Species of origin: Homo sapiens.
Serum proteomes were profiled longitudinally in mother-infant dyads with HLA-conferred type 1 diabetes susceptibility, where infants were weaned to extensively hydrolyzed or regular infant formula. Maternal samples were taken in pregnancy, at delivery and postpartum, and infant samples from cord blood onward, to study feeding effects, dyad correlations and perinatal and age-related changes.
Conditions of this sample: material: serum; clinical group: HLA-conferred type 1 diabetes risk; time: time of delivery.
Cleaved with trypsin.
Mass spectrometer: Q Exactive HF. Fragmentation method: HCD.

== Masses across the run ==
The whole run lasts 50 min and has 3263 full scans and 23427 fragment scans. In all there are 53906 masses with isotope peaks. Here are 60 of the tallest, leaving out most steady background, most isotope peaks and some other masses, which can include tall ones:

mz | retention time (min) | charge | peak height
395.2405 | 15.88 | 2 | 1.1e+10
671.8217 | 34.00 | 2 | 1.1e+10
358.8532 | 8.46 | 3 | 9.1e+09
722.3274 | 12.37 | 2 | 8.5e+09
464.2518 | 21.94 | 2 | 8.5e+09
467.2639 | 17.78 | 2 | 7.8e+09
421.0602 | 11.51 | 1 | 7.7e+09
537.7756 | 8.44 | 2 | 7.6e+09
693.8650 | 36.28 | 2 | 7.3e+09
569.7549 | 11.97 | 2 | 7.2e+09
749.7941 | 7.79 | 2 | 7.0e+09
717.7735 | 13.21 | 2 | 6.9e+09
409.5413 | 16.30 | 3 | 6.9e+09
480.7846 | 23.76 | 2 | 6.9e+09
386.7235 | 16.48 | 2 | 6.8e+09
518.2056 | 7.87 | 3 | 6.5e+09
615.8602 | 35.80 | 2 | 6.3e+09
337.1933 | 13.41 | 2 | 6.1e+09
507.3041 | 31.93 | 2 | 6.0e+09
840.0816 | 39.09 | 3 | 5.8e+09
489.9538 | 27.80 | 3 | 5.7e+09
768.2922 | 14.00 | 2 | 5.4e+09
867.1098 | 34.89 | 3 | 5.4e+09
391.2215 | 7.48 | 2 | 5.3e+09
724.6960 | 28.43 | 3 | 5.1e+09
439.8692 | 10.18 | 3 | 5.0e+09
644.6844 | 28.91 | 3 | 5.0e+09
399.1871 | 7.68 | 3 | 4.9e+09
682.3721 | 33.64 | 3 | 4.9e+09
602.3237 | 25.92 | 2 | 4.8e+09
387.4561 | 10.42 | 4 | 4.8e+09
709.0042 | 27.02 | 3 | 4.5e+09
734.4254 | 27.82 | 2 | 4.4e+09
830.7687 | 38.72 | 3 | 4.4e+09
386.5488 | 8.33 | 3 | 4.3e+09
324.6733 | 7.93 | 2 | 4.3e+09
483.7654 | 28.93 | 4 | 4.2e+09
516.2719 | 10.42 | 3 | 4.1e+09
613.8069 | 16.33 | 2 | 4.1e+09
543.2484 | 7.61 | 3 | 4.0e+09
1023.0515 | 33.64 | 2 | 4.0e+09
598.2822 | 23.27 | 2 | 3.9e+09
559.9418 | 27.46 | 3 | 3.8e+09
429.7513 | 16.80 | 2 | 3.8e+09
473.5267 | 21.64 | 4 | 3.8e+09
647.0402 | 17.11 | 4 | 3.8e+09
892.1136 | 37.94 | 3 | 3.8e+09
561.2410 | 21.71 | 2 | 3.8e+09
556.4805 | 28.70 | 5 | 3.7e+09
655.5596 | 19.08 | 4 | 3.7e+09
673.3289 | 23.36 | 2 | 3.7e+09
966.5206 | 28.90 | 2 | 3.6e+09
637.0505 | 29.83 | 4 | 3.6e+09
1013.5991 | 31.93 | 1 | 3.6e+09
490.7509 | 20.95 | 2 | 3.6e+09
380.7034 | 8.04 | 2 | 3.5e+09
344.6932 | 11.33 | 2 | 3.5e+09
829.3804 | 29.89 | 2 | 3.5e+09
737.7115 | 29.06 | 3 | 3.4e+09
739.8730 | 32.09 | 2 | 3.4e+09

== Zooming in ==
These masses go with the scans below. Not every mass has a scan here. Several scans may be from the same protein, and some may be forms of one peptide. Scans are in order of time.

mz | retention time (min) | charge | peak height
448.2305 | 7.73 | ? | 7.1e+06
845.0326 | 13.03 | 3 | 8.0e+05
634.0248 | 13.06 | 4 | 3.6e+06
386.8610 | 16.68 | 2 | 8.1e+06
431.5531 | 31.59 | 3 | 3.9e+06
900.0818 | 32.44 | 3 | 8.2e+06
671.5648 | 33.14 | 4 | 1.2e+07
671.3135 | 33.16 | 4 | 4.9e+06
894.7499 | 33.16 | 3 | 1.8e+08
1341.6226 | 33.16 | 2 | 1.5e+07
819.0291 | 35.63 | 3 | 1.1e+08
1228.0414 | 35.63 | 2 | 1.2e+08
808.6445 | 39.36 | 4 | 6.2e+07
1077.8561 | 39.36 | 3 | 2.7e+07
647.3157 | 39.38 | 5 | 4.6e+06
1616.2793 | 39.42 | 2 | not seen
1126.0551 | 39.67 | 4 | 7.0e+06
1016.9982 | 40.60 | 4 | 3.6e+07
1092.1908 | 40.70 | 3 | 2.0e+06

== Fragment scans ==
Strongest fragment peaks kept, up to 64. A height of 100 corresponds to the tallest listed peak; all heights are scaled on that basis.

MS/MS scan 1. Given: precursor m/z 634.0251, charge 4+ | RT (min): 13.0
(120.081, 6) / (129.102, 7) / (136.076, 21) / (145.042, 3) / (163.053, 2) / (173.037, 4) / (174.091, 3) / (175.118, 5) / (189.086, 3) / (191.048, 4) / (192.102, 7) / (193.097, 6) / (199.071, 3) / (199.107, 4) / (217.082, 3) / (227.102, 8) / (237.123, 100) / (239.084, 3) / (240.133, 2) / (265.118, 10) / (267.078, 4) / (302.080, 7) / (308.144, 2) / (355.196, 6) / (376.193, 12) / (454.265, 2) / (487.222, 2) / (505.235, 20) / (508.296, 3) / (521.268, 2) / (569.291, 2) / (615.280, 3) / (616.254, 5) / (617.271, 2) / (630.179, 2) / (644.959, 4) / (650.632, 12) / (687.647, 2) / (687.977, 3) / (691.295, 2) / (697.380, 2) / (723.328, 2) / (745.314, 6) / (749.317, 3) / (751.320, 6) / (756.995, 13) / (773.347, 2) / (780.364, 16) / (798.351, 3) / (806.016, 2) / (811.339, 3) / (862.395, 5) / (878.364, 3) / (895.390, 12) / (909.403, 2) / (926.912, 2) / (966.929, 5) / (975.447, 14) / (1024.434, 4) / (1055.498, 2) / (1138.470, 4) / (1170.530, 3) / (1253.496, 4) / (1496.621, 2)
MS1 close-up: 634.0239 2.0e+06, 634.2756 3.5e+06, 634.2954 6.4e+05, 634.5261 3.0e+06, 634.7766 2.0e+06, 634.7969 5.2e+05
Leading candidate: TYCSEPEKVDKDNEDFQESNR
Estimated probability: 0.99
Explained peaks:
120.08 → immonium F
136.08 → immonium Y
163.05 → int(CS-CO)
173.04 → int(CS-H2O)
175.12 → y1
189.09 → int(SE-CO)
191.05 → int(CS)
199.07 → int(SE-H2O)
199.11 → int(EP-CO)
217.08 → int(SE)
227.10 → int(EP)
237.12 → a2
239.08 → int(YC-CO)
265.12 → b2
267.08 → int(YC)
308.14 → y5-H2O^2+
355.20 → int(PEK)
376.19 → y3
454.27 → int(PEKV)
487.22 → y4-H2O
505.24 → y4
569.29 → int(PEKVD)
615.28 → y5-H2O
650.63 → y16^3+
691.30 → y11^2+
757.00 → y19^3+
780.36 → y6
798.35 → y13^2+
811.34 → y20^3+
862.40 → y14^2+
878.36 → y7-NH3
895.39 → y7
926.91 → y15^2+
966.93 → y16-NH3^2+
975.45 → y16^2+
1024.43 → y8
1138.47 → y9
1253.50 → y10
1496.62 → y12

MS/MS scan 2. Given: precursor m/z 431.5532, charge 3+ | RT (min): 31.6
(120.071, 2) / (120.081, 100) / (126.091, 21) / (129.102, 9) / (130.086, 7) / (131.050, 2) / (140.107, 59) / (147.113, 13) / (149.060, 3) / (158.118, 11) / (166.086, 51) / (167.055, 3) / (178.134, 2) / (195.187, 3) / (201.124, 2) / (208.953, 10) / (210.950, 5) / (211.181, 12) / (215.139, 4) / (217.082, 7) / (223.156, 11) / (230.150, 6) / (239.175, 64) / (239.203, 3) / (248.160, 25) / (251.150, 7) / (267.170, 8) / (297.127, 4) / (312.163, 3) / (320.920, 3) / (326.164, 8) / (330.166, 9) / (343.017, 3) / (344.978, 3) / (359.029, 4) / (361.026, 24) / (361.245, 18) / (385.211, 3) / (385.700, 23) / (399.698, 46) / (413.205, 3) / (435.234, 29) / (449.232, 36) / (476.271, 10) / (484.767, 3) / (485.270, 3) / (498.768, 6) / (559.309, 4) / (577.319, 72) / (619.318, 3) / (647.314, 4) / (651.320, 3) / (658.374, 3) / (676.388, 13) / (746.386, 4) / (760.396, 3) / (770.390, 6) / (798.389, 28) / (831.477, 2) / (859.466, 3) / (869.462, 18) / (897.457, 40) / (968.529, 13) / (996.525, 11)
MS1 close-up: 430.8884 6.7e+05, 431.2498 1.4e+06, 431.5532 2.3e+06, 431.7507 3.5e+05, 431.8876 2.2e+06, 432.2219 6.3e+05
Leading candidate: HIDREFVVMF
Estimated probability: 0.99
Explained peaks:
120.08 → immonium F
166.09 → y1
223.16 → a2
251.15 → b2
297.13 → y2
326.16 → b5^2+
399.70 → b6^2+
449.23 → b7^2+
498.77 → b8^2+
651.32 → b5
770.39 → a6
798.39 → b6
869.46 → a7
897.46 → b7
968.53 → a8
996.53 → b8

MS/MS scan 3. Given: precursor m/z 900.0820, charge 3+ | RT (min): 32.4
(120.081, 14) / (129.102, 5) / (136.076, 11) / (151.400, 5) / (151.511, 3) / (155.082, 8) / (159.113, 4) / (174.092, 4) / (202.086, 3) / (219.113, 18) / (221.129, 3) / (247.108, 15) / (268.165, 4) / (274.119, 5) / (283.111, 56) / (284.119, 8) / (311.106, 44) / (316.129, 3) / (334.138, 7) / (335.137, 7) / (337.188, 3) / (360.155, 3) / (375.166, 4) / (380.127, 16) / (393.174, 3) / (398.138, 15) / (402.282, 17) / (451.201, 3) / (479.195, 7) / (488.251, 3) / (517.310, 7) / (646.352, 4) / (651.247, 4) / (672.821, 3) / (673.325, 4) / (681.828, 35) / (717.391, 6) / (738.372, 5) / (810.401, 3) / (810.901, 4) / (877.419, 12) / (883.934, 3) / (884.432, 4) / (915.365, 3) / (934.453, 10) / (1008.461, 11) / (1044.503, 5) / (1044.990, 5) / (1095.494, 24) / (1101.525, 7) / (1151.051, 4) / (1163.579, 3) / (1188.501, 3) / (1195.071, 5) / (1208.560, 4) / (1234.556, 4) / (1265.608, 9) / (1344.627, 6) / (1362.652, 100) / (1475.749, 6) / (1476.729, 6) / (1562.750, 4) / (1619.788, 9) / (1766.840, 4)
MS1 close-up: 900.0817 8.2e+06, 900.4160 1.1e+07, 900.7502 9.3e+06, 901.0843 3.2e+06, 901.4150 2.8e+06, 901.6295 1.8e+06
Leading candidate: M(+15.99)YSVNGYTFGSLPGLSMC(+57.02)AEDRVK
Estimated probability: 0.99
Explained peaks:
120.08 → immonium F
129.10 → y1-H2O
136.08 → immonium Y
155.08 → int(PG)
247.11 → b2-CH4SO
268.17 → int(LPG)
283.11 → a2
311.11 → b2
334.14 → b3-CH4SO
335.14 → int(NGY)
380.13 → b3-H2O
393.17 → int(TFGS)
398.14 → b3
402.28 → y3
479.20 → b4-H2O
517.31 → y4
646.35 → y5
651.25 → b6-NH3
672.82 → y12-H2O^2+
673.33 → y12-NH3^2+
681.83 → y12^2+
717.39 → y6
738.37 → y13^2+
810.40 → y15^2+
810.90 → y15^2+ isotope
877.42 → y7
883.93 → y16^2+
884.43 → y16^2+ isotope
915.37 → b8-NH3
934.45 → y17^2+
1008.46 → y8
1044.50 → y19^2+
1095.49 → y9
1101.53 → y20^2+
1151.05 → y21^2+
1208.56 → y10
1265.61 → y11
1344.63 → y12-H2O
1362.65 → y12
1475.75 → y13
1562.75 → y14
1619.79 → y15
1766.84 → y16

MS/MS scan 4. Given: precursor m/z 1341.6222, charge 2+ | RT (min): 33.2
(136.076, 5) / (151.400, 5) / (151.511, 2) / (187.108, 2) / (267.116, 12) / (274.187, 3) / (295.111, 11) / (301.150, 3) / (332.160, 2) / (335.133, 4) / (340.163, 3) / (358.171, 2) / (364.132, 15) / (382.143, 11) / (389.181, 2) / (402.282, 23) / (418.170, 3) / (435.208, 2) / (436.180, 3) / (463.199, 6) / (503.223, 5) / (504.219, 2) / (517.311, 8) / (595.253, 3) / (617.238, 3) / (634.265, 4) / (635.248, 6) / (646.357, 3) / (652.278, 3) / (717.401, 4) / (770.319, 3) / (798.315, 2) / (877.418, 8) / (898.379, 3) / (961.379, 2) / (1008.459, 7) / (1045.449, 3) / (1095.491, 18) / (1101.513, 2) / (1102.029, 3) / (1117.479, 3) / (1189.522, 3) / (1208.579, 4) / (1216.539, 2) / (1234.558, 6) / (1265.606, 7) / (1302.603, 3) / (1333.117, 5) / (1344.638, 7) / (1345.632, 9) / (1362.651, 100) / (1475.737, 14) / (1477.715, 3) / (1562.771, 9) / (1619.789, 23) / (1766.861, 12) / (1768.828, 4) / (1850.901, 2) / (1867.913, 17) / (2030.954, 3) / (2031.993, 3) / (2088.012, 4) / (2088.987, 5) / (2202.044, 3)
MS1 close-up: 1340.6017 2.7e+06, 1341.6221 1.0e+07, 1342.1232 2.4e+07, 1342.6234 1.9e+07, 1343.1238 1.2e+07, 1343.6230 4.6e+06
Relative to scan 3, the neutral mass is about 15.99 Da lighter. Recurring here: that scan's y10, y11, y12, y13, y14, y15, y16 and y20^2+. Moved by the same mass: scan 3's b2 to 295.11, b3 to 382.14.
Leading candidate: MYSVNGYTFGSLPGLSMC(+57.02)AEDRVK
Estimated probability: 0.99
Explained peaks:
136.08 → immonium Y
187.11 → int(SV)
267.12 → a2
295.11 → b2
301.15 → int(SVN)
335.13 → int(NGY)
358.17 → int(SVNG)
364.13 → b3-H2O
382.14 → b3
402.28 → y3
436.18 → int(NGYT)
463.20 → b4-H2O
517.31 → y4
595.25 → b5
634.27 → b6-H2O
635.25 → b6-NH3
646.36 → y5
652.28 → b6
717.40 → y6
798.32 → b7-NH3
877.42 → y7
898.38 → b8-H2O
1008.46 → y8
1045.45 → b9-H2O
1095.49 → y9
1101.51 → y20^2+
1208.58 → y10
1265.61 → y11
1302.60 → b12-H2O
1333.12 → parent-NH3^2+
1344.64 → y12-H2O
1345.63 → y12-NH3
1362.65 → y12
1475.74 → y13
1562.77 → y14
1619.79 → y15
1766.86 → y16
1850.90 → y17-NH3
1867.91 → y17
2030.95 → y18
2088.01 → y19
2202.04 → y20

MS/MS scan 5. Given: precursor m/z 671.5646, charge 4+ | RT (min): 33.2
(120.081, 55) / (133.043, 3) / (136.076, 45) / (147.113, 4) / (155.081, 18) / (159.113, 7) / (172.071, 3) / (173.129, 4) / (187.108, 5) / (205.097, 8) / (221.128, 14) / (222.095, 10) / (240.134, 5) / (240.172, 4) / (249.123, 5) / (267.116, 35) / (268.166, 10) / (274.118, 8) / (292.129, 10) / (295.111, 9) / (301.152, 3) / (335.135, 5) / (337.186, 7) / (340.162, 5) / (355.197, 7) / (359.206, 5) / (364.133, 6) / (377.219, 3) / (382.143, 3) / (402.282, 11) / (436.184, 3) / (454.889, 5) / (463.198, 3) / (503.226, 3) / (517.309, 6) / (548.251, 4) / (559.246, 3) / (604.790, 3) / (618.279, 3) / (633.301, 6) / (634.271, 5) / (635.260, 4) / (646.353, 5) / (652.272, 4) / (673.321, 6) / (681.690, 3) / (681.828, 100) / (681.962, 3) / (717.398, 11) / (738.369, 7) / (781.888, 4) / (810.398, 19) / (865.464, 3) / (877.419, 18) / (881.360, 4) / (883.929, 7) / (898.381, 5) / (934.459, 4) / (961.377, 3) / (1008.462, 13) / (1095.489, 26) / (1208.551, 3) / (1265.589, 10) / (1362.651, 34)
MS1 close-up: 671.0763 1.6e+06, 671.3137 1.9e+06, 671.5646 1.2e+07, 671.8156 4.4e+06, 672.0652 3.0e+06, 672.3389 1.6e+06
Leading candidate: MYSVNGYTFGSLPGLSMC(+57.02)AEDRVK picked at isotope +1
Estimated probability: 0.99
Explained peaks:
120.08 → immonium F
133.04 → immonium C(cam)
136.08 → immonium Y
147.11 → y1
155.08 → int(PG)
159.11 → int(SV-CO)
172.07 → int(NG)
187.11 → int(SV)
205.10 → int(FG)
221.13 → int(TF-CO)
249.12 → int(TF)
267.12 → a2
268.17 → int(LPG)
274.12 → int(FGS-H2O)
292.13 → int(FGS)
295.11 → b2
301.15 → int(SVN)
335.14 → int(NGY)
355.20 → int(GSLP)
364.13 → b3-H2O
382.14 → b3
402.28 → y3
436.18 → int(NGYT)
454.89 → y12^3+
463.20 → b4-H2O
517.31 → y4
548.25 → y9^2+
604.79 → y10^2+
633.30 → y11^2+
634.27 → b6-H2O
646.35 → y5
652.27 → b6
673.32 → y12-NH3^2+
681.83 → y12^2+
738.37 → y13^2+
781.89 → y14^2+
810.40 → y15^2+
877.42 → y7
883.93 → y16^2+
898.38 → b8-H2O
934.46 → y17^2+
1008.46 → y8
1095.49 → y9
1265.59 → y11
1362.65 → y12

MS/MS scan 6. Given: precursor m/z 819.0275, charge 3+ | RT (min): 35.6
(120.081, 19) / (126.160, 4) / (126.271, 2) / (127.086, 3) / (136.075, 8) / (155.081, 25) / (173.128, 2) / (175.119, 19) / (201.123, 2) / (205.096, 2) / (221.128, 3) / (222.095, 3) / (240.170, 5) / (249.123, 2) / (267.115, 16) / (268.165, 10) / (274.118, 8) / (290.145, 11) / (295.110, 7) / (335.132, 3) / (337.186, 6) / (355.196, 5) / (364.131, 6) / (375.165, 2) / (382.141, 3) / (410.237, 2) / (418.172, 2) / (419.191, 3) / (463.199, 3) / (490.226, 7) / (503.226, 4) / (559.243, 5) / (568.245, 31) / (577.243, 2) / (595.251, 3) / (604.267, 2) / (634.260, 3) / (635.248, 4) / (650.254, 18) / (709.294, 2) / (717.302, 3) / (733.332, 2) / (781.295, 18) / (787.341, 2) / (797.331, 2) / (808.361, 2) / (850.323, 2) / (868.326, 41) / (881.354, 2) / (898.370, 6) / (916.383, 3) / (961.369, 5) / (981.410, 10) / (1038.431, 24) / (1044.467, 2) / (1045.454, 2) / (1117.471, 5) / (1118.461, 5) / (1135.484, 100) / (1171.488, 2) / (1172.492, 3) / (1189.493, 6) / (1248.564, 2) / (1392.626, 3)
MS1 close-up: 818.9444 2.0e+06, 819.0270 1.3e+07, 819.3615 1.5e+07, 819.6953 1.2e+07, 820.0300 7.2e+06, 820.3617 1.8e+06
Against scan 4, the neutral mass is about 227.17 Da lighter. Shared peaks include that scan's b2, b3 and b5. Shifted by that mass: that scan's y3 to 175.12 (y1 here), y4 to 290.15 (y2 here), y5 to 419.19 (y3 here), y6 to 490.23 (y4 here), y7 to 650.25 (y5 here).
Leading candidate: MYSVNGYTFGSLPGLSMC(+57.02)AEDR
Estimated probability: 0.99
Explained peaks:
120.08 → immonium F
127.09 → int(PG-CO)
136.08 → immonium Y
155.08 → int(PG)
173.13 → int(SL-CO)
175.12 → y1
201.12 → int(SL)
205.10 → int(FG)
221.13 → int(TF-CO)
249.12 → int(TF)
267.12 → a2
268.17 → int(LPG)
290.15 → y2
295.11 → b2
335.13 → int(NGY)
355.20 → int(GSLP)
364.13 → b3-H2O
382.14 → b3
419.19 → y3
463.20 → b4-H2O
490.23 → y4
559.24 → y10-H2O^2+
568.25 → y10^2+
577.24 → b5-H2O
595.25 → b5
634.26 → b6-H2O
635.25 → b6-NH3
650.25 → y5
781.30 → y6
797.33 → b7-H2O
850.32 → y7-H2O
868.33 → y7
898.37 → b8-H2O
916.38 → b8
981.41 → y8
1038.43 → y9
1117.47 → y10-H2O
1118.46 → y10-NH3
1135.48 → y10
1189.49 → b11-H2O
1248.56 → y11
1392.63 → y13

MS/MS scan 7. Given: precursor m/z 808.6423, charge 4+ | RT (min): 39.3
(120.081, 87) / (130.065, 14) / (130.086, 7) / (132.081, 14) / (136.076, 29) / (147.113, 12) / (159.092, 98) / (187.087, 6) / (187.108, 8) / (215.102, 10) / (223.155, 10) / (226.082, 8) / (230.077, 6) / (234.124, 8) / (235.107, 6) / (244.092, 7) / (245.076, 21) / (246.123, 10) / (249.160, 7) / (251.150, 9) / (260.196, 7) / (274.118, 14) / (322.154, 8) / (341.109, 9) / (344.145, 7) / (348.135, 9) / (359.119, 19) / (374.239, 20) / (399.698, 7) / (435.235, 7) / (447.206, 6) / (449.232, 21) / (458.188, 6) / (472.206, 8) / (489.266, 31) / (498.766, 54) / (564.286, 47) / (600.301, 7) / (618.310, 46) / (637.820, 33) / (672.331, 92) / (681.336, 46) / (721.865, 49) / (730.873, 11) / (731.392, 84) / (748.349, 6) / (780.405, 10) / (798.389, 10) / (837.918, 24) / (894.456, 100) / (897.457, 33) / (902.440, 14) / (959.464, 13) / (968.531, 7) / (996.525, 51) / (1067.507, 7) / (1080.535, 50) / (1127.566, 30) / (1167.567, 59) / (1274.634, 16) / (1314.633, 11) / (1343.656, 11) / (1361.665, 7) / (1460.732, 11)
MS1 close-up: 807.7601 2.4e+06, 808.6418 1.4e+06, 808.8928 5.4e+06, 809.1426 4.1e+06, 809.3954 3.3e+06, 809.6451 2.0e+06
Against scan 2, the neutral mass is about 1938.90 Da heavier. The peaks in common include scan 2's b2, b6, b6^2+, b7, b7^2+, b8 and b8^2+.
Leading candidate: HIDREFVVMFSVVDENFSWYLEDNIK
Estimated probability: 0.99
Explained peaks:
120.08 → immonium F
130.09 → y1-NH3
136.08 → immonium Y
147.11 → y1
159.09 → immonium W
187.11 → int(SV)
215.10 → int(VD)
223.16 → a2
226.08 → int(EN-H2O)
230.08 → int(DN)
235.11 → int(FS)
244.09 → int(EN)
245.08 → int(DE)
246.12 → int(SW-CO)
251.15 → b2
260.20 → y2
274.12 → int(SW)
341.11 → int(DEN-H2O)
344.15 → int(VDE)
359.12 → int(DEN)
374.24 → y3
399.70 → b6^2+
449.23 → b7^2+
458.19 → int(VDEN)
472.21 → int(LEDN)
489.27 → y4
498.77 → b8^2+
564.29 → b9^2+
600.30 → y5-H2O
618.31 → y5
637.82 → b10^2+
672.33 → b11-H2O^2+
681.34 → b11^2+
721.87 → b12-H2O^2+
730.87 → b12^2+
731.39 → y6
780.41 → b13^2+
798.39 → b6
837.92 → b14^2+
894.46 → y7
897.46 → b7
902.44 → b15^2+
959.46 → b16^2+
968.53 → a8
996.53 → b8
1067.51 → b18-H2O^2+
1080.54 → y8
1127.57 → b9
1167.57 → y9
1274.63 → b10
1314.63 → y10
1343.66 → b11-H2O
1361.67 → b11
1460.73 → b12

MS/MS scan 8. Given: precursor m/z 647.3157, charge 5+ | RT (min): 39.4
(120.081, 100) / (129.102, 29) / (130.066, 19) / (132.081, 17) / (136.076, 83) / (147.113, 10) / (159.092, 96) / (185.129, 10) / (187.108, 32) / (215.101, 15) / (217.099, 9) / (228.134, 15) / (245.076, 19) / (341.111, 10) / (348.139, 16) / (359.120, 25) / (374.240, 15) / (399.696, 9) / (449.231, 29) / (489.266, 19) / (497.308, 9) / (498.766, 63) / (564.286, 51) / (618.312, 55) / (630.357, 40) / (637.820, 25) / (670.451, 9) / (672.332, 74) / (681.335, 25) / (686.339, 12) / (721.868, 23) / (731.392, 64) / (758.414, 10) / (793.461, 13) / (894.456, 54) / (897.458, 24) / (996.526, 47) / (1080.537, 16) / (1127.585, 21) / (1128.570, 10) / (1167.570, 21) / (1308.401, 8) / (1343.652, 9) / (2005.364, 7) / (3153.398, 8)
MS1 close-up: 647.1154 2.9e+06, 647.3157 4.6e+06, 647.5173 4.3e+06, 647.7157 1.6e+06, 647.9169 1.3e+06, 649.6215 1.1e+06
Leading candidate: HIDREFVVMFSVVDENFSWYLEDNIK picked at isotope +1
Estimated probability: 0.98
Explained peaks:
120.08 → immonium F
129.10 → y1-H2O
136.08 → immonium Y
147.11 → y1
159.09 → immonium W
187.11 → int(SV)
215.10 → int(VD)
228.13 → int(NI)
245.08 → int(DE)
341.11 → int(DEN-H2O)
359.12 → int(DEN)
374.24 → y3
399.70 → b6^2+
449.23 → b7^2+
489.27 → y4
498.77 → b8^2+
564.29 → b9^2+
618.31 → y5
637.82 → b10^2+
672.33 → b11-H2O^2+
681.34 → b11^2+
721.87 → b12-H2O^2+
731.39 → y6
894.46 → y7
897.46 → b7
996.53 → b8
1080.54 → y8
1167.57 → y9
1343.65 → b11-H2O

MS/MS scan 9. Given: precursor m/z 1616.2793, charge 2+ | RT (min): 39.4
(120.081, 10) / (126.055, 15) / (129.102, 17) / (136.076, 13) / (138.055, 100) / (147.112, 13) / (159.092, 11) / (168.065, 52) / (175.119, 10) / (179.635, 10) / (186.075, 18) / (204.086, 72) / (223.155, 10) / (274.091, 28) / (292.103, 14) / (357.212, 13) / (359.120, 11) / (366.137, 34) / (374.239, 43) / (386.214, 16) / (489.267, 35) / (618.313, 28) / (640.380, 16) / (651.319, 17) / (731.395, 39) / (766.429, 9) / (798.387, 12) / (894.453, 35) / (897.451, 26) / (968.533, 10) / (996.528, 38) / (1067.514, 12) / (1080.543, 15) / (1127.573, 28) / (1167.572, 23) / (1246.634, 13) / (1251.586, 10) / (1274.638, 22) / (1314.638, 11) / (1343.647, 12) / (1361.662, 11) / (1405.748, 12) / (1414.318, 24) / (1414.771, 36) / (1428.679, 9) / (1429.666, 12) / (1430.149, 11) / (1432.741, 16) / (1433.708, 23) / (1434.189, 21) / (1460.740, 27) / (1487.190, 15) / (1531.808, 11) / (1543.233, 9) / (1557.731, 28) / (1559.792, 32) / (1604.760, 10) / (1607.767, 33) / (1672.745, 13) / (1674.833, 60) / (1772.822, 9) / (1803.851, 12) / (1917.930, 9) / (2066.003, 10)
Same neutral mass as scan 7, at another charge and at about the same time. Shared peaks include scan 7's y3, y4, y5, y6, y7, y8, y9 and y10.
Leading candidate: HIDREFVVMFSVVDENFSWYLEDNIK
Estimated probability: 0.99
Explained peaks:
120.08 → immonium F
129.10 → y1-H2O
136.08 → immonium Y
147.11 → y1
159.09 → immonium W
223.16 → a2
357.21 → y3-NH3
359.12 → int(DEN)
374.24 → y3
489.27 → y4
618.31 → y5
651.32 → b5
731.40 → y6
798.39 → b6
894.45 → y7
897.45 → b7
968.53 → a8
996.53 → b8
1067.51 → b18-H2O^2+
1080.54 → y8
1127.57 → b9
1167.57 → y9
1246.63 → a10
1274.64 → b10
1314.64 → y10
1343.65 → b11-H2O
1361.66 → b11
1428.68 → y11
1429.67 → b23^2+
1432.74 → a12
1433.71 → y23^2+
1460.74 → b12
1531.81 → a13
1543.23 → b25^2+
1557.73 → y12
1559.79 → b13
1607.77 → parent-NH3^2+
1672.75 → y13
1674.83 → b14
1803.85 → b15
1917.93 → b16

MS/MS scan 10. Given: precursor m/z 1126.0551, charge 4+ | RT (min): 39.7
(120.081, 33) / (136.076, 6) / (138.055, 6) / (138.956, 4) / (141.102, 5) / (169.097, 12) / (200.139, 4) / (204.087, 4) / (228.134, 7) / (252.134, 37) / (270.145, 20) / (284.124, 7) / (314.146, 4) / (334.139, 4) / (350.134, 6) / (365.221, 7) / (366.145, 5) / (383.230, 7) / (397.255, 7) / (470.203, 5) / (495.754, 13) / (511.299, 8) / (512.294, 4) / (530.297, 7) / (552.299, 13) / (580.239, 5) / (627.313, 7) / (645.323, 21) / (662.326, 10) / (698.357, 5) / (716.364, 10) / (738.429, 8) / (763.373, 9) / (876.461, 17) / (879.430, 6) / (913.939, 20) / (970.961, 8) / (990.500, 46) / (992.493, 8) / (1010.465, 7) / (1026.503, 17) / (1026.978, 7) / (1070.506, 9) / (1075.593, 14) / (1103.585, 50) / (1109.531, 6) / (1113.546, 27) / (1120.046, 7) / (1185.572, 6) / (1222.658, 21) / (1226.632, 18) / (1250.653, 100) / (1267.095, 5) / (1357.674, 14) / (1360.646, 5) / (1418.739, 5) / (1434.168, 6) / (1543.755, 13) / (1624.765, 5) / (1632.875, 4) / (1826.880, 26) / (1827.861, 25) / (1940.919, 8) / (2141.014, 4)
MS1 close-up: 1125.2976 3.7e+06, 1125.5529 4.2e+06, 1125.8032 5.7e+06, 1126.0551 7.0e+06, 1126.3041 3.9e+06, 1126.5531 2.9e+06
Leading candidate: NYRIDTINLFPATLFDAYMVAQNPGEWMLSC(+57.02)QNLNHLK picked at isotope +3
Estimated probability: 0.99
Explained peaks:
120.08 → immonium F
136.08 → immonium Y
141.10 → int(PA-CO)
169.10 → int(PA)
200.14 → int(IN-CO)
228.13 → int(IN)
252.13 → int(PAT-H2O)
270.15 → int(PAT)
284.12 → int(PGE)
314.15 → int(AQN)
334.14 → int(FDA)
350.13 → int(DAY)
383.23 → int(PATL)
397.26 → y3
470.20 → int(PGEW)
495.75 → b8^2+
511.30 → y4
530.30 → int(PATLF)
552.30 → b9^2+
645.32 → int(PATLFD)
662.33 → b5
738.43 → y6
763.37 → b6
876.46 → b7
913.94 → y15^2+
970.96 → y16^2+
990.50 → b8
1070.51 → y18^2+
1075.59 → a9
1103.59 → b9
1113.55 → y9
1120.05 → y19^2+
1185.57 → y20^2+
1222.66 → a10
1226.63 → y10
1250.65 → b10
1267.10 → y21^2+
1357.67 → y11
1418.74 → b12
1543.76 → y12
1624.77 → y28^2+
1632.88 → b14
1826.88 → y15
1940.92 → y16

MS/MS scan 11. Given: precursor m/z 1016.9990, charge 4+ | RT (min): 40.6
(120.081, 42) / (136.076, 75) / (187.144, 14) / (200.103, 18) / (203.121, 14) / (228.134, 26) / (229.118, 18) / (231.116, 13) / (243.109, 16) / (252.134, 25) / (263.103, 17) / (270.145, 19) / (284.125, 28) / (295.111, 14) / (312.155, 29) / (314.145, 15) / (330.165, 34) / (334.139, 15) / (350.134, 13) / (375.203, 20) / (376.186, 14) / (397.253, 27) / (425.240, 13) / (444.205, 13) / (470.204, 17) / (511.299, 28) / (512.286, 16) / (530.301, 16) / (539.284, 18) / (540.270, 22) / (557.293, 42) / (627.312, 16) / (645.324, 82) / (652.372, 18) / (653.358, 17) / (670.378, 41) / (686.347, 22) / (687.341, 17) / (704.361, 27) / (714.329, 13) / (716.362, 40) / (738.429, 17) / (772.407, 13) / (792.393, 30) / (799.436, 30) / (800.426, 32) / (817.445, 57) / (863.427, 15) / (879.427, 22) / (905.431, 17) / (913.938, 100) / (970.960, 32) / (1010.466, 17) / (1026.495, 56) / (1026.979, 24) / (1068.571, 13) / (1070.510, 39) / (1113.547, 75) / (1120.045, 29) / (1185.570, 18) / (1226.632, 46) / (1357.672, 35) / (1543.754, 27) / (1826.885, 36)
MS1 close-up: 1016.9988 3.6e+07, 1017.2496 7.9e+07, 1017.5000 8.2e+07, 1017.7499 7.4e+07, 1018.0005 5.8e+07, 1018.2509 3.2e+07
Leading candidate: IDTINLFPATLFDAYMVAQNPGEWMLSC(+57.02)QNLNHLK
Estimated probability: 0.99
Explained peaks:
120.08 → immonium F
136.08 → immonium Y
200.10 → int(AQ)
203.12 → int(MV-CO)
228.13 → int(IN)
229.12 → b2
231.12 → int(MV)
243.11 → int(QN)
252.13 → int(PAT-H2O)
263.10 → int(FD)
270.15 → int(PAT)
284.13 → int(PGE)
295.11 → int(YM)
312.16 → b3-H2O
314.15 → int(AQN)
330.17 → b3
334.14 → int(FDA)
350.13 → int(DAY)
375.20 → int(NLF)
376.19 → int(LFD)
397.25 → y3
425.24 → b4-H2O
444.21 → int(DTIN)
470.20 → int(PGEW)
511.30 → y4
530.30 → int(PATLF)
539.28 → b5-H2O
540.27 → b5-NH3
557.29 → b5
645.32 → int(PATLFD)
652.37 → b6-H2O
653.36 → b6-NH3
670.38 → b6
714.33 → int(PGEWML)
738.43 → y6
799.44 → b7-H2O
800.43 → b7-NH3
817.45 → b7
905.43 → y15-NH3^2+
913.94 → y15^2+
970.96 → y16^2+
1068.57 → b10-H2O
1070.51 → y18^2+
1113.55 → y9
1120.05 → y19^2+
1185.57 → y20^2+
1226.63 → y10
1357.67 → y11
1543.75 → y12
1826.89 → b16

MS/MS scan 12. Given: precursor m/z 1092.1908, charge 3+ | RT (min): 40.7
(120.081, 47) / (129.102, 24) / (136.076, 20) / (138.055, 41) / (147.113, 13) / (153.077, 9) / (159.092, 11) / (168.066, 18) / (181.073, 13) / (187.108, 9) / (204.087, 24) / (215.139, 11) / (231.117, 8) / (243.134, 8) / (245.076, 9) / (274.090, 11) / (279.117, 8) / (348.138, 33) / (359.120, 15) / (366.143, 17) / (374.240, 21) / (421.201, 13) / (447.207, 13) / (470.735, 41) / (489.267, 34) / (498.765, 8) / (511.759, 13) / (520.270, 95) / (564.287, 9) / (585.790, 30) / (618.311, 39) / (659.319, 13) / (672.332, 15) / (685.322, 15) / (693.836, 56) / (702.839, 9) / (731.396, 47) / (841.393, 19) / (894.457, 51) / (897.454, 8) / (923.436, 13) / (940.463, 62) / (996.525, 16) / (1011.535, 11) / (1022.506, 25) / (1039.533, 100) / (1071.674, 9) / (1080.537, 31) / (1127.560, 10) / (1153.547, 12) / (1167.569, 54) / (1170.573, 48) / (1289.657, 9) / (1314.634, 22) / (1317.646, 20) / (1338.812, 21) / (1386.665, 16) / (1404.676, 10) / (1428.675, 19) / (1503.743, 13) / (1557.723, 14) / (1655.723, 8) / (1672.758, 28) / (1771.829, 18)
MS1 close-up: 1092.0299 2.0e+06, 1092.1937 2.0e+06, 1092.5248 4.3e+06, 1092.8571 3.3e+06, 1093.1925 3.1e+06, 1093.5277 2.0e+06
Compared with scan 9, this peptide measures about 43.01 Da heavier. The peaks in common include scan 9's y6, y7, y8, y9, y10, y11, y12 and y13. Shifted by that mass: that scan's b6 to 841.39, b7 to 940.46, b8 to 1039.53, b9 to 1170.57, b10 to 1317.65.
Leading candidate: (+43.01)-HIDREFVVMFSVVDENFSWYLEDNIK
Estimated probability: 0.85
Explained peaks:
120.08 → immonium F
129.10 → y1-H2O
136.08 → immonium Y
147.11 → y1
153.08 → a1
159.09 → immonium W
181.07 → b1
187.11 → int(SV)
215.14 → int(LE-CO)
231.12 → int(VM)
243.13 → int(LE)
245.08 → int(DE)
279.12 → int(MF)
359.12 → int(DEN)
374.24 → y3
421.20 → b6^2+
470.74 → b7^2+
489.27 → y4
511.76 → b8-NH3^2+
520.27 → b8^2+
585.79 → b9^2+
618.31 → y5
659.32 → b10^2+
693.84 → b11-H2O^2+
702.84 → b11^2+
731.40 → y6
841.39 → b6
894.46 → y7
923.44 → b7-NH3
940.46 → b7
1011.54 → a8
1022.51 → b8-NH3
1039.53 → b8
1080.54 → y8
1153.55 → b9-NH3
1167.57 → y9
1170.57 → b9
1314.63 → y10
1317.65 → b10
1386.67 → b11-H2O
1404.68 → b11
1428.68 → y11
1503.74 → b12
1557.72 → y12
1655.72 → y13-NH3
1672.76 → y13
1771.83 → y14

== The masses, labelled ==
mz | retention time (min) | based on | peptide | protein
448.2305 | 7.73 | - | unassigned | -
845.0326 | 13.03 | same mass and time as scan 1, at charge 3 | TYCSEPEKVDKDNEDFQESNR | CP
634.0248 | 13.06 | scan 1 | TYCSEPEKVDKDNEDFQESNR | CP
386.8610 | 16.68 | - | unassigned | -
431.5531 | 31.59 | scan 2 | HIDREFVVMF | CP
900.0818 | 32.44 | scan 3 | M(+15.99)YSVNGYTFGSLPGLSMC(+57.02)AEDRVK | CP
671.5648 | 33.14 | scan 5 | MYSVNGYTFGSLPGLSMC(+57.02)AEDRVK picked at isotope +1 | CP
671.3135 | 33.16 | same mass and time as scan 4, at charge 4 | MYSVNGYTFGSLPGLSMC(+57.02)AEDRVK | CP
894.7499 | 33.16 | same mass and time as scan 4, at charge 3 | MYSVNGYTFGSLPGLSMC(+57.02)AEDRVK | CP
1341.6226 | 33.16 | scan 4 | MYSVNGYTFGSLPGLSMC(+57.02)AEDRVK | CP
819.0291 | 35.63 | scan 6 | MYSVNGYTFGSLPGLSMC(+57.02)AEDR | CP
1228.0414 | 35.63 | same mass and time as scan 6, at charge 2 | MYSVNGYTFGSLPGLSMC(+57.02)AEDR | CP
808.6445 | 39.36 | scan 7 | HIDREFVVMFSVVDENFSWYLEDNIK | CP
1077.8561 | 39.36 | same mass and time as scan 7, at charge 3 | HIDREFVVMFSVVDENFSWYLEDNIK | CP
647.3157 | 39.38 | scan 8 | HIDREFVVMFSVVDENFSWYLEDNIK picked at isotope +1 | CP
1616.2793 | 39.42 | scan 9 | HIDREFVVMFSVVDENFSWYLEDNIK | CP
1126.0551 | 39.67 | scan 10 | NYRIDTINLFPATLFDAYMVAQNPGEWMLSC(+57.02)QNLNHLK picked at isotope +3 | CP
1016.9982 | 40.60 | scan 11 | IDTINLFPATLFDAYMVAQNPGEWMLSC(+57.02)QNLNHLK | CP
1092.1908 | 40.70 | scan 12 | (+43.01)-HIDREFVVMFSVVDENFSWYLEDNIK | CP

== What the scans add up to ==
- Scans 1, 2, 3, 4, 5, 6, 7, 8, 9, 10, 11 and 12: 7 peptides of Ceruloplasmin (CP, P00450). These scans cover residues 212-282 and 308-345 of its 1065 residues.